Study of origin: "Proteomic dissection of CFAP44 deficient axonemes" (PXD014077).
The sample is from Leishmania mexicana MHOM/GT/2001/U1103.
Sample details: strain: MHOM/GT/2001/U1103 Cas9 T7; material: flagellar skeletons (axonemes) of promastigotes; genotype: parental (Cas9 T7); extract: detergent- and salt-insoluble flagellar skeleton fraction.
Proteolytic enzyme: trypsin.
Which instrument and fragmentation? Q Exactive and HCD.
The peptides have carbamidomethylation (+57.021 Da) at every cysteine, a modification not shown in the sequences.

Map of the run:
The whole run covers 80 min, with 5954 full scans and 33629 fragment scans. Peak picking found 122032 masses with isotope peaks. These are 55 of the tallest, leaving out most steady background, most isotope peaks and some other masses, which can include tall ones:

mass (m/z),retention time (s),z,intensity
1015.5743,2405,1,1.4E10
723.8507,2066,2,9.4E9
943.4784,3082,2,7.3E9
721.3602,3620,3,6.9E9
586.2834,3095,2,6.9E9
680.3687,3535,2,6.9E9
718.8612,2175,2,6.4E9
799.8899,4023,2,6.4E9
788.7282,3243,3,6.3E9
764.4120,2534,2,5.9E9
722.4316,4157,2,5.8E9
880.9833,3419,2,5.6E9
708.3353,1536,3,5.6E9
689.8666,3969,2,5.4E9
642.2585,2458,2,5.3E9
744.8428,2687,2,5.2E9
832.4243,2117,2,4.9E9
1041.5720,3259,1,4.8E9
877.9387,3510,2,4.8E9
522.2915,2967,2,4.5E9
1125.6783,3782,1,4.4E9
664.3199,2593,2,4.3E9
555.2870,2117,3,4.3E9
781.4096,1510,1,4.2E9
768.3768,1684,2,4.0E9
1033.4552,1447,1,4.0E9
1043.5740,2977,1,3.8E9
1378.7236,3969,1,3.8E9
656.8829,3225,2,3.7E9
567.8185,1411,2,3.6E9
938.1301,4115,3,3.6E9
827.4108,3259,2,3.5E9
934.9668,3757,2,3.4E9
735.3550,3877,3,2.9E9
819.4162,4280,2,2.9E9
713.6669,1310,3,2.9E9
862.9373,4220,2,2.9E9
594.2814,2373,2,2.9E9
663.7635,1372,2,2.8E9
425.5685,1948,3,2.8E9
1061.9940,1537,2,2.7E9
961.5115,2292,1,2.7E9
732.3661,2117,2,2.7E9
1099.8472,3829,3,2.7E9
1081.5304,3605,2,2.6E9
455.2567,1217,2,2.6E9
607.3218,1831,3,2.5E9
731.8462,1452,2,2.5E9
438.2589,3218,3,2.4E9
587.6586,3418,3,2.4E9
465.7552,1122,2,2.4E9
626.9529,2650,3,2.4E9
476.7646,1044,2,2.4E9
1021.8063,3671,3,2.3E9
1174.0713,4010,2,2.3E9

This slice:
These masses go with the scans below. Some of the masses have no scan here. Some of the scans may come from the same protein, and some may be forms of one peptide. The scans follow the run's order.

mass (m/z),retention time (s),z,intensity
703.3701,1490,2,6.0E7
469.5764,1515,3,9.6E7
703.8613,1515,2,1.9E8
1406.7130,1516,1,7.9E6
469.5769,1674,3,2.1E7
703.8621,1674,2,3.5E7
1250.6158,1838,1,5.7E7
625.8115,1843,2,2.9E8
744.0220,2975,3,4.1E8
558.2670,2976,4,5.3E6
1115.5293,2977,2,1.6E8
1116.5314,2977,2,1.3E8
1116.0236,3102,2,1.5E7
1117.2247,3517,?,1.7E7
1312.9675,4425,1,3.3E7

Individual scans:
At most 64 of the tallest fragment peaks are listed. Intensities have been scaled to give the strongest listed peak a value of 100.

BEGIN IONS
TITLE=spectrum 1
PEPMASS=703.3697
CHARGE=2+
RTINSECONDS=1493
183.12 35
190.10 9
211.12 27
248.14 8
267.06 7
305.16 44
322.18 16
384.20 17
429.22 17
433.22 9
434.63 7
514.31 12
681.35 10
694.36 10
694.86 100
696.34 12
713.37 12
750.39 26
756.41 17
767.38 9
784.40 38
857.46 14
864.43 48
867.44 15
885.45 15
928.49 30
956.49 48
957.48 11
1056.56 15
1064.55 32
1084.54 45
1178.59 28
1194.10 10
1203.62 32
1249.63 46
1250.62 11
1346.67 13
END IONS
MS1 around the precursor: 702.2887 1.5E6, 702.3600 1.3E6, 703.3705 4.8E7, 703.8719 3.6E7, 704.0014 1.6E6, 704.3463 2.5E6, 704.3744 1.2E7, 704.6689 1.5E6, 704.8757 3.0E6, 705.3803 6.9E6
Annotation: 211.12: b2-NH3, 305.16: y2-NH3, 322.18: y2, 384.20: b8-NH3 2+, 429.22: b4, 433.22: y3-NH3, 694.36: parent-H2O 2+, 694.86: parent-NH3 2+, 696.34: b7-NH3, 713.37: b7, 750.39: y7, 756.41: a8, 767.38: b8-NH3, 784.40: b8, 857.46: a9, 864.43: y8, 867.44: b9-H2O, 885.45: b9, 928.49: a10, 956.49: b10, 1056.56: a11, 1064.55: y10, 1084.54: b11, 1178.59: y11, 1249.63: y12
Sequences that fit: {"RANSINGATAQFR": "99%"}
Protein: Flagellum targeting protein kharon1 (LMXM_36_5850, E9AU20)

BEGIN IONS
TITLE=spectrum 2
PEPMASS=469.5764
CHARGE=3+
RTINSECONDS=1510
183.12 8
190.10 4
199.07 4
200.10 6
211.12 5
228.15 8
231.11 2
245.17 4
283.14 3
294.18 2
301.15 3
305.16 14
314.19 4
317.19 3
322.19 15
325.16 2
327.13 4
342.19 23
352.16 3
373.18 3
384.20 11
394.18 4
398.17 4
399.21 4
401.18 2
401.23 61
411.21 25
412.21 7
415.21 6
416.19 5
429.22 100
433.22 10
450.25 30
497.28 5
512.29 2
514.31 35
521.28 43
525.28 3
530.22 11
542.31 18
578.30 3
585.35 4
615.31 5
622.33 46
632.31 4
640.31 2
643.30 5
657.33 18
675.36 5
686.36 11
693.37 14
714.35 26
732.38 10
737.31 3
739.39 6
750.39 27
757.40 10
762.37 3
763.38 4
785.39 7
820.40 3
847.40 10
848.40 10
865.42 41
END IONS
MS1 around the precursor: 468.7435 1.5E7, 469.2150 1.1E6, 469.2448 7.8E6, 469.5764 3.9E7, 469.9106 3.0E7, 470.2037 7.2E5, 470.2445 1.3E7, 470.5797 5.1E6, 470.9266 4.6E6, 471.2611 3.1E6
Compared with scan 1, the neutral mass is about 0.98 Da heavier. Recurring here: scan 1's b4, y2 and y7. Shifted by that mass: that scan's b7 to 714.35, b8 to 785.39, y8 to 865.42.
Annotation: 200.10: AQ internal, 211.12: b2-NH3, 228.15: b2, 283.14: TAQ-H2O internal, 301.15: TAQ internal, 305.16: y2-NH3, 314.19: a3, 322.19: y2, 325.16: b3-NH3, 342.19: b3, 384.20: b8-H2O 2+, 401.23: a4, 411.21: b4-H2O, 429.22: b4, 450.25: y3, 514.31: a5, 521.28: y4, 525.28: b5-NH3, 542.31: b5, 622.33: y5, 640.31: b6-NH3, 657.33: b6, 675.36: y6-H2O, 686.36: a7, 693.37: y6, 714.35: b7, 732.38: y7-H2O, 750.39: y7, 757.40: a8, 785.39: b8, 847.40: y8-H2O, 848.40: y8-NH3, 865.42: y8
Sequences that fit: {"RANSIN(deam)GATAQFR": "99%"}
Protein: Flagellum targeting protein kharon1 (LMXM_36_5850, E9AU20)

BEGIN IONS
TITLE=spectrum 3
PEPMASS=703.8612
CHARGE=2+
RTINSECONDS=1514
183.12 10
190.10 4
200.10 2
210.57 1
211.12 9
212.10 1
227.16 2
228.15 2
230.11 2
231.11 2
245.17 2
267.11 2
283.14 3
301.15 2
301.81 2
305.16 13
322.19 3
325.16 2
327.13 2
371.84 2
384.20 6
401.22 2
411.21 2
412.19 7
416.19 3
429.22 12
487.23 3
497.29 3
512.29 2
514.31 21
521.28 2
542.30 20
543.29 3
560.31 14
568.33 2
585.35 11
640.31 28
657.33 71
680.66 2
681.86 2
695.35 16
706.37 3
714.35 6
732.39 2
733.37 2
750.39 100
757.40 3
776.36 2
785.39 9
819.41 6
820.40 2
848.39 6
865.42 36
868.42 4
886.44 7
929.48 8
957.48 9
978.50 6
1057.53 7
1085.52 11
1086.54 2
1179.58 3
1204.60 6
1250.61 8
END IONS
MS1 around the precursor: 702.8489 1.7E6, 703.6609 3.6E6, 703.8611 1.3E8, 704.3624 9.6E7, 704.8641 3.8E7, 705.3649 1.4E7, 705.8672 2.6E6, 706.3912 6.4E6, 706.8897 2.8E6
The same neutral mass as scan 2, in a different charge state and at about the same time. Recurring here: that scan's b5, b6, b7, b8, y2, y4, y7 and y8.
Annotation: 200.10: AQ internal, 211.12: b2-NH3, 212.10: GAT-H2O internal, 228.15: b2, 230.11: GAT internal, 283.14: TAQ-H2O internal, 301.15: TAQ internal, 305.16: y2-NH3, 322.19: y2, 325.16: b3-NH3, 384.20: b8-H2O 2+, 401.22: a4, 411.21: b4-H2O, 412.19: b4-NH3, 429.22: b4, 514.31: a5, 521.28: y4, 542.30: b5, 640.31: b6-NH3, 657.33: b6, 695.35: parent-NH3 2+, 714.35: b7, 732.39: y7-H2O, 733.37: y7-NH3, 750.39: y7, 757.40: a8, 785.39: b8, 848.39: y8-NH3, 865.42: y8, 868.42: b9-H2O, 886.44: b9, 929.48: a10, 957.48: b10, 978.50: y9, 1057.53: a11, 1085.52: b11, 1179.58: y11, 1250.61: y12
Sequences that fit: {"RANSIN(deam)GATAQFR": "99%"}
Protein: Flagellum targeting protein kharon1 (LMXM_36_5850, E9AU20)

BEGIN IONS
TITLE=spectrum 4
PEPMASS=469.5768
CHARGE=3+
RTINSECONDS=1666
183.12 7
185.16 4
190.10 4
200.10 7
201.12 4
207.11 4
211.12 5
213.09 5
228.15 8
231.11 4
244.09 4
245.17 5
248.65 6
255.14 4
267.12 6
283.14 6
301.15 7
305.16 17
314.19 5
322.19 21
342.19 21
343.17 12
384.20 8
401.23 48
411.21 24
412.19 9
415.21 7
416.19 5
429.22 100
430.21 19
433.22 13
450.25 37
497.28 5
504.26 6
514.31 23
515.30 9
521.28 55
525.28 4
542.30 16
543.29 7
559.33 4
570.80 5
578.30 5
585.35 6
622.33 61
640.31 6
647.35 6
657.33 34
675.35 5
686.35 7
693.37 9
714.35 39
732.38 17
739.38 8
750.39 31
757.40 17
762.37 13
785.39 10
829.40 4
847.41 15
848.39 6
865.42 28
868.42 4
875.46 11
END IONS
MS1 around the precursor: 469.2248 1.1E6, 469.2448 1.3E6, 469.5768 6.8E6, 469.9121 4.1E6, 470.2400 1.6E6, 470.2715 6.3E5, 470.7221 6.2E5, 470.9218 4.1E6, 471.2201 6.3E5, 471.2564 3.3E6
The same neutral mass as scan 3, in a different charge state, but 3 min later. Shared peaks include scan 3's b5, b6, b7, b8, y2, y4, y7 and y8.
Annotation: 200.10: AQ internal, 201.12: SI internal, 211.12: b2-NH3, 228.15: b2, 244.09: N(deam)GA internal, 283.14: TAQ-H2O internal, 301.15: TAQ internal, 305.16: y2-NH3, 314.19: a3, 322.19: y2, 342.19: b3, 401.23: a4, 411.21: b4-H2O, 412.19: b4-NH3, 429.22: b4, 450.25: y3, 504.26: y4-NH3, 514.31: a5, 521.28: y4, 525.28: b5-NH3, 542.30: b5, 622.33: y5, 640.31: b6-NH3, 657.33: b6, 686.35: a7, 693.37: y6, 714.35: b7, 732.38: y7-H2O, 750.39: y7, 757.40: a8, 785.39: b8, 847.41: y8-H2O, 848.39: y8-NH3, 865.42: y8, 868.42: b9-H2O
Sequences that fit: {"RANSIN(deam)GATAQFR": "98%"}
Protein: Flagellum targeting protein kharon1 (LMXM_36_5850, E9AU20)

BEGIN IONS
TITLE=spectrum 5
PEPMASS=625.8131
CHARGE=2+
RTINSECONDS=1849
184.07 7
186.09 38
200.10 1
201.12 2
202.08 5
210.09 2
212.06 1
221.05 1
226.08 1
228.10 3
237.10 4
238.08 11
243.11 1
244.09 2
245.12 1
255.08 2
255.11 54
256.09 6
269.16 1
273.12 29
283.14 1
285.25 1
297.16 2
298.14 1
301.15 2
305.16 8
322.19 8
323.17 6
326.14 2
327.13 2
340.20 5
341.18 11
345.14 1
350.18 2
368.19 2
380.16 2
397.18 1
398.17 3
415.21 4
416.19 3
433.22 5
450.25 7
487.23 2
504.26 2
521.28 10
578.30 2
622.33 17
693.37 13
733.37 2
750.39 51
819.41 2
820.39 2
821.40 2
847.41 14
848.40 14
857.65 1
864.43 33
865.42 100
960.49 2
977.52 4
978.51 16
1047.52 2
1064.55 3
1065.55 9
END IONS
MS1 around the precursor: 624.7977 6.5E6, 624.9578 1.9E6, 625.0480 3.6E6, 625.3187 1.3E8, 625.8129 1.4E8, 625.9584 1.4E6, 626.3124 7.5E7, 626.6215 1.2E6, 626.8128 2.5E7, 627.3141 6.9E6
Compared with scan 2, the neutral mass is about 156.10 Da lighter. Shared peaks include scan 2's y2, y3, y4, y5, y6, y7 and y8. Shifted by that mass: scan 2's b3 to 186.09 (b2 here), b4 to 273.12 (b3 here).
Annotation: 184.07: NS-H2O internal, 186.09: b2, 200.10: AQ internal, 201.12: SI internal, 202.08: NS internal, 244.09: N(deam)GA internal, 245.12: a3, 255.11: b3-H2O, 256.09: b3-NH3, 273.12: b3, 283.14: TAQ-H2O internal, 301.15: TAQ internal, 305.16: y2-NH3, 322.19: y2, 345.14: N(deam)GAT internal, 368.19: b4-H2O, 450.25: y3, 504.26: y4-NH3, 521.28: y4, 622.33: y5, 693.37: y6, 733.37: y7-NH3, 750.39: y7, 847.41: y8-H2O, 848.40: y8-NH3, 865.42: y8, 960.49: y9-H2O, 978.51: y9, 1047.52: y10-H2O
Sequences that fit: {"ANSIN(deam)GATAQFR": "90%", "ANSINGATAQFR via the M+1 peak": "10%"}
A deamidated peptide is hard to tell from a heavier isotope of the unmodified one.
Protein: Flagellum targeting protein kharon1 (LMXM_36_5850, E9AU20)

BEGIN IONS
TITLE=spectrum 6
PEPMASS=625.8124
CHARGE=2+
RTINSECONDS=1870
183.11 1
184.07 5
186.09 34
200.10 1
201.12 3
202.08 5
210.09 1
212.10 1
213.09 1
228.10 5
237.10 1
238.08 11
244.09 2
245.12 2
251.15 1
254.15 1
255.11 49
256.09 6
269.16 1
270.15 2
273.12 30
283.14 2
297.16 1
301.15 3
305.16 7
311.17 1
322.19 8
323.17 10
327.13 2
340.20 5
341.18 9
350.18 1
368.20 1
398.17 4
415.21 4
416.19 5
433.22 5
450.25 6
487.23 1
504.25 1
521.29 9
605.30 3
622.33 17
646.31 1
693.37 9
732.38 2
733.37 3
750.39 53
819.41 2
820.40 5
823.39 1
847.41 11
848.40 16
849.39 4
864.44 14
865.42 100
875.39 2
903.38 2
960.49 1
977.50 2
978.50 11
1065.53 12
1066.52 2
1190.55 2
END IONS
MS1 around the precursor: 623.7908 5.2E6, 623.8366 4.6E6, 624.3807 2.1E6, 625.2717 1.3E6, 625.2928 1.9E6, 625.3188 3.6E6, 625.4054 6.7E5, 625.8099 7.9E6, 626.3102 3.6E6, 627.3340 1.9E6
The same precursor as scan 5 and at about the same time. The peaks in common include scan 5's y2, y3, y4, y5, y6, y7, y8 and y9.
Annotation: 183.11: SI-H2O internal, 184.07: NS-H2O internal, 186.09: b2, 200.10: AQ internal, 201.12: SI internal, 202.08: NS internal, 244.09: N(deam)GA internal, 245.12: a3, 255.11: b3-H2O, 256.09: b3-NH3, 273.12: b3, 283.14: TAQ-H2O internal, 301.15: TAQ internal, 305.16: y2-NH3, 322.19: y2, 368.20: b4-H2O, 433.22: y8 2+, 450.25: y3, 504.25: y4-NH3, 521.29: y4, 622.33: y5, 693.37: y6, 732.38: y7-H2O, 733.37: y7-NH3, 750.39: y7, 847.41: y8-H2O, 848.40: y8-NH3, 865.42: y8, 960.49: y9-H2O, 978.50: y9, 1065.53: y10
Sequences that fit: {"ANSIN(deam)GATAQFR": "99%"}
Protein: Flagellum targeting protein kharon1 (LMXM_36_5850, E9AU20)

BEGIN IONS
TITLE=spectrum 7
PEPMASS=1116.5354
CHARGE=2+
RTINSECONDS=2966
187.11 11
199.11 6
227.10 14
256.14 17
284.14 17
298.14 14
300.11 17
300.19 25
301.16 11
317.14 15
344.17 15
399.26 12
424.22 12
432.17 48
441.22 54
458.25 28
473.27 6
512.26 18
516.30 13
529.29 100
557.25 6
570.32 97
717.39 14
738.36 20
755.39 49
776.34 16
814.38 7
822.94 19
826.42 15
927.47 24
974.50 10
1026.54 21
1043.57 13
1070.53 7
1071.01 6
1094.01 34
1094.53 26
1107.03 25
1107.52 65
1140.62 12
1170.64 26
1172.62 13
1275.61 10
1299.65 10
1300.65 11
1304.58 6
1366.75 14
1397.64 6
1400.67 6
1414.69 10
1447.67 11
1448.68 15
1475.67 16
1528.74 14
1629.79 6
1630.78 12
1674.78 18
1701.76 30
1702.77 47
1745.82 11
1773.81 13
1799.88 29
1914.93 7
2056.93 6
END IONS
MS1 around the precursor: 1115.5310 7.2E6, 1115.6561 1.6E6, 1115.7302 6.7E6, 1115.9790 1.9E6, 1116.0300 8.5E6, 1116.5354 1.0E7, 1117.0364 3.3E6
Annotation: 199.11: PE-CO internal, 227.10: PE internal, 256.14: PW-CO internal, 284.14: PW internal, 298.14: APE internal, 300.11: b2-NH3, 317.14: b2, 344.17: y2-NH3, 432.17: b3, 441.22: y3-NH3, 458.25: y3, 512.26: y4-NH3, 529.29: y4, 570.32: y10 2+, 738.36: y6-NH3, 755.39: y6, 826.42: y7, 927.47: y8, 1026.54: y9, 1107.03: parent-H2O 2+, 1107.52: parent-NH3 2+, 1299.65: y11, 1300.65: y11 M+1, 1304.58: b11, 1397.64: y12-NH3, 1414.69: y12, 1528.74: y13, 1629.79: y14, 1630.78: y14 M+1, 1702.77: b15, 1773.81: b16, 1799.88: y16, 1914.93: y17, 2056.93: b18
Sequences that fit: {"CRDGLTNN(deam)CIVTAPEAPWR via the M+1 peak": "75%", "CRDGLTN(deam)NCIVTAPEAPWR via the M+1 peak": "10%"}
Protein: Flagellum targeting protein kharon1 (LMXM_36_5850, E9AU20)

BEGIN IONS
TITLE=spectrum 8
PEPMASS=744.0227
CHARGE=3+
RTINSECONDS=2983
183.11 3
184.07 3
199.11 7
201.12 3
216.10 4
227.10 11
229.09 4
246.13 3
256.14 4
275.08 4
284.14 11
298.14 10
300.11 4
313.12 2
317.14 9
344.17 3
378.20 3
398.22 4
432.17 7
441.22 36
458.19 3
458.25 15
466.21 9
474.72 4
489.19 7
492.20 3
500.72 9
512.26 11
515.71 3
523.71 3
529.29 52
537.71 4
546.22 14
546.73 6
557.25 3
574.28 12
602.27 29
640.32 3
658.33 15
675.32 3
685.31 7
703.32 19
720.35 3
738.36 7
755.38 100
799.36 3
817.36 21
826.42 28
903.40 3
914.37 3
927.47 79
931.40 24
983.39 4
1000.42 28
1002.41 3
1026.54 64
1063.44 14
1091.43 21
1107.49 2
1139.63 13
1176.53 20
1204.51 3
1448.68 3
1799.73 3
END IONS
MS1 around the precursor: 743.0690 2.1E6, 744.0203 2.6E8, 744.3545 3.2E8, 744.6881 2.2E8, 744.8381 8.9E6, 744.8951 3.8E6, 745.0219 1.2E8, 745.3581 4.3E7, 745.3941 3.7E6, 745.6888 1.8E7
Annotation: 183.11: VT-H2O internal, 199.11: PE-CO internal, 201.12: VT internal, 216.10: TN internal, 227.10: PE internal, 229.09: NN internal, 256.14: PW-CO internal, 275.08: NC internal, 284.14: PW internal, 298.14: APE internal, 300.11: b2-NH3, 317.14: b2, 344.17: y2-NH3, 378.20: y6 2+, 432.17: b3, 441.22: y3-NH3, 458.25: y3, 466.21: b8 2+, 489.19: b4, 512.26: y4-NH3, 529.29: y4, 537.71: b9-NH3 2+, 546.22: b9 2+, 574.28: a5, 602.27: b5, 640.32: y5-H2O, 658.33: y5, 675.32: a6, 685.31: b6-H2O, 703.32: b6, 755.38: y6, 799.36: b7-H2O, 817.36: b7, 826.42: y7, 914.37: b8-NH3, 927.47: y8, 931.40: b8, 1026.54: y9, 1063.44: a9, 1091.43: b9, 1139.63: y10, 1176.53: a10, 1204.51: b10
Sequences that fit: {"CRDGLTNNCIVTAPEAPWR": "99%"}
Protein: Flagellum targeting protein kharon1 (LMXM_36_5850, E9AU20)

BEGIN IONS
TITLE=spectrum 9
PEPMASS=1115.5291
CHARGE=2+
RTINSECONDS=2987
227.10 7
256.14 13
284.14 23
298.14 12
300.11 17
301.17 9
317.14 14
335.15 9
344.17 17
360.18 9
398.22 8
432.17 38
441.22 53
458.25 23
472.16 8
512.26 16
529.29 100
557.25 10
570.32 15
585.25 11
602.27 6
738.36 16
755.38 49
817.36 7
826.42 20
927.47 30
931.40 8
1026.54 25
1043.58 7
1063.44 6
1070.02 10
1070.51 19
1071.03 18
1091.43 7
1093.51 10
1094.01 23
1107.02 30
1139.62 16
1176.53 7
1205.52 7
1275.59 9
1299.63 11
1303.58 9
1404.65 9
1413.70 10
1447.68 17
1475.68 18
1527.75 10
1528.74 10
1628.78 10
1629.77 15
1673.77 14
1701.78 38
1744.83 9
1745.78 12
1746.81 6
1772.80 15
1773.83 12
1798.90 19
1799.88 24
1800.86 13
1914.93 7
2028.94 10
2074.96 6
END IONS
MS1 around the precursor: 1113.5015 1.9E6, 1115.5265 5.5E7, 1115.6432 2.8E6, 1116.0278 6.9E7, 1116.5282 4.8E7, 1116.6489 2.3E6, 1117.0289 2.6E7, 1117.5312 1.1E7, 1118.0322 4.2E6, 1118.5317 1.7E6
Same neutral mass as scan 8, at another charge and at about the same time. The peaks in common include that scan's b9, y3, y4, y6, y7, y8, y9 and y10.
Annotation: 227.10: PE internal, 256.14: PW-CO internal, 284.14: PW internal, 298.14: APE internal, 300.11: b2-NH3, 317.14: b2, 344.17: y2-NH3, 432.17: b3, 441.22: y3-NH3, 458.25: y3, 472.16: b4-NH3, 512.26: y4-NH3, 529.29: y4, 570.32: y10 2+, 585.25: b5-NH3, 602.27: b5, 738.36: y6-NH3, 755.38: y6, 817.36: b7, 826.42: y7, 927.47: y8, 931.40: b8, 1026.54: y9, 1063.44: a9, 1091.43: b9, 1107.02: parent-NH3 2+, 1139.62: y10, 1275.59: a11, 1299.63: y11, 1303.58: b11, 1404.65: b12, 1413.70: y12, 1447.68: a13, 1475.68: b13, 1527.75: y13, 1628.78: y14, 1629.77: y14 M+1, 1673.77: a15, 1701.78: b15, 1772.80: b16, 1798.90: y16
Sequences that fit: {"CRDGLTNNCIVTAPEAPWR": "99%"}
Protein: Flagellum targeting protein kharon1 (LMXM_36_5850, E9AU20)

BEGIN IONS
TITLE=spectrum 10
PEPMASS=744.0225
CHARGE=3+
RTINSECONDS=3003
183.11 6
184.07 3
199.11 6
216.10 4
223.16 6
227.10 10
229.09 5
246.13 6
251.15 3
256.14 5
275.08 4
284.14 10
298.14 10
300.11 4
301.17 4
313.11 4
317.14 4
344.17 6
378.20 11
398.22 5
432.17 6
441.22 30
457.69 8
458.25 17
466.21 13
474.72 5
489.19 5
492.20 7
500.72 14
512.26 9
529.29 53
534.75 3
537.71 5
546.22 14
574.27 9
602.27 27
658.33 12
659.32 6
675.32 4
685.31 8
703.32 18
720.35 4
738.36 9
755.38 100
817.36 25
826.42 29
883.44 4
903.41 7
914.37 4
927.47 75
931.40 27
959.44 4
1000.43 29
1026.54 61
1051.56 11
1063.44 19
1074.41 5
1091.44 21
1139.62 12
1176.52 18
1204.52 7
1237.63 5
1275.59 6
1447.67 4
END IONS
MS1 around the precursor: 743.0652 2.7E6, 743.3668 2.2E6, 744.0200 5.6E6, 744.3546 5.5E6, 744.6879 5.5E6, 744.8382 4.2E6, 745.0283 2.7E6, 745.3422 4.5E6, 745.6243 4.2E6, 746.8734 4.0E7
The same precursor as scan 8 and at about the same time. The peaks in common include scan 8's y4, y5, y6, y6 2+, y7, y8, y9 and y10.
Annotation: 199.11: PE-CO internal, 216.10: TN internal, 227.10: PE internal, 229.09: NN internal, 256.14: PW-CO internal, 275.08: NC internal, 284.14: PW internal, 298.14: APE internal, 300.11: b2-NH3, 317.14: b2, 344.17: y2-NH3, 378.20: y6 2+, 432.17: b3, 441.22: y3-NH3, 457.69: b8-NH3 2+, 458.25: y3, 466.21: b8 2+, 489.19: b4, 512.26: y4-NH3, 529.29: y4, 537.71: b9-NH3 2+, 546.22: b9 2+, 574.27: a5, 602.27: b5, 658.33: y5, 675.32: a6, 685.31: b6-H2O, 703.32: b6, 755.38: y6, 817.36: b7, 826.42: y7, 903.41: a8, 914.37: b8-NH3, 927.47: y8, 931.40: b8, 1026.54: y9, 1063.44: a9, 1074.41: b9-NH3, 1091.44: b9, 1139.62: y10, 1176.52: a10, 1204.52: b10
Sequences that fit: {"CRDGLTNNCIVTAPEAPWR": "99%"}
Protein: Flagellum targeting protein kharon1 (LMXM_36_5850, E9AU20)

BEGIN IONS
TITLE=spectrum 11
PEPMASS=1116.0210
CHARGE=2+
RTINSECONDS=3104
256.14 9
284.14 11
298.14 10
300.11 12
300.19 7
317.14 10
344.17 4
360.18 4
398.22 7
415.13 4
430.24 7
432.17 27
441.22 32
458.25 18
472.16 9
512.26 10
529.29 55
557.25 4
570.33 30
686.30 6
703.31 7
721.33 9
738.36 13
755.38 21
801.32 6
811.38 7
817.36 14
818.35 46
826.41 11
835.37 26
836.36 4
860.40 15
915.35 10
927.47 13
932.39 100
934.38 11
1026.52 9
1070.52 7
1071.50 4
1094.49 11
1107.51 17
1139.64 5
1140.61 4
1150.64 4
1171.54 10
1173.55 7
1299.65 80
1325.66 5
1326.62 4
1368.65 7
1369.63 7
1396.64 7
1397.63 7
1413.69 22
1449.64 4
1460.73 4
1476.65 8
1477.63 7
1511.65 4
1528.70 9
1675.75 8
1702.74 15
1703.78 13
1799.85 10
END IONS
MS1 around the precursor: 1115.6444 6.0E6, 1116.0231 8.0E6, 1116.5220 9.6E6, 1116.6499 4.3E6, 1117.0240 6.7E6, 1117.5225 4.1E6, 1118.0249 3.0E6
Relative to scan 8, the neutral mass is about 0.98 Da heavier. Shared peaks include that scan's b6, y3, y4, y6, y7, y8, y9 and y10. Shifted by that mass: that scan's b7 to 818.35, b8 to 932.39.
Annotation: 256.14: PW-CO internal, 284.14: PW internal, 298.14: APE internal, 300.11: b2-NH3, 317.14: b2, 344.17: y2-NH3, 415.13: b3-NH3, 432.17: b3, 441.22: y3-NH3, 458.25: y3, 472.16: b4-NH3, 512.26: y4-NH3, 529.29: y4, 686.30: b6-NH3, 703.31: b6, 738.36: y6-NH3, 755.38: y6, 801.32: b7-NH3, 818.35: b7, 826.41: y7, 915.35: b8-NH3, 927.47: y8, 932.39: b8, 1026.52: y9, 1107.51: parent-NH3 2+, 1139.64: y10, 1299.65: y11, 1413.69: y12, 1476.65: b13, 1528.70: y13, 1702.74: b15, 1799.85: y16
Sequences that fit: {"CRDGLTN(deam)NCIVTAPEAPWR": "60%", "CRDGLTNN(deam)CIVTAPEAPWR": "35%"}
Same sequence; the site is what is uncertain.
Protein: Flagellum targeting protein kharon1 (LMXM_36_5850, E9AU20)

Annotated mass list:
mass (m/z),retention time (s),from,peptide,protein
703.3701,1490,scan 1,RANSINGATAQFR,Flagellum targeting protein kharon1 (E9AU20)
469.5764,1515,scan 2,RANSIN(deam)GATAQFR,Flagellum targeting protein kharon1 (E9AU20)
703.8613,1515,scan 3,RANSIN(deam)GATAQFR,Flagellum targeting protein kharon1 (E9AU20)
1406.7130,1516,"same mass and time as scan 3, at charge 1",RANSIN(deam)GATAQFR,Flagellum targeting protein kharon1 (E9AU20)
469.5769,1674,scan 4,RANSIN(deam)GATAQFR,Flagellum targeting protein kharon1 (E9AU20)
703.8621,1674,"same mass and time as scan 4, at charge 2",RANSIN(deam)GATAQFR,Flagellum targeting protein kharon1 (E9AU20)
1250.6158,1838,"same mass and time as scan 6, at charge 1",ANSIN(deam)GATAQFR,Flagellum targeting protein kharon1 (E9AU20)
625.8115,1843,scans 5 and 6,ANSIN(deam)GATAQFR,Flagellum targeting protein kharon1 (E9AU20)
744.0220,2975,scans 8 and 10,CRDGLTNNCIVTAPEAPWR,Flagellum targeting protein kharon1 (E9AU20)
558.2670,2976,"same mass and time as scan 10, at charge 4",CRDGLTNNCIVTAPEAPWR,Flagellum targeting protein kharon1 (E9AU20)
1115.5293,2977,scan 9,CRDGLTNNCIVTAPEAPWR,Flagellum targeting protein kharon1 (E9AU20)
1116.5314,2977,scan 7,CRDGLTNN(deam)CIVTAPEAPWR via the M+1 peak (uncertain),Flagellum targeting protein kharon1 (E9AU20)
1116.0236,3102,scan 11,CRDGLTN(deam)NCIVTAPEAPWR (site uncertain),Flagellum targeting protein kharon1 (E9AU20)
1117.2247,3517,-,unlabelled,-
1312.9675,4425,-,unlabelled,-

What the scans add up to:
- Scans 1, 2, 3, 4, 5, 6, 7, 8, 9, 10 and 11: 3 peptides of Flagellum targeting protein kharon1 (LMXM_36_5850, E9AU20). These scans cover residues 155-186 of its 520 residues.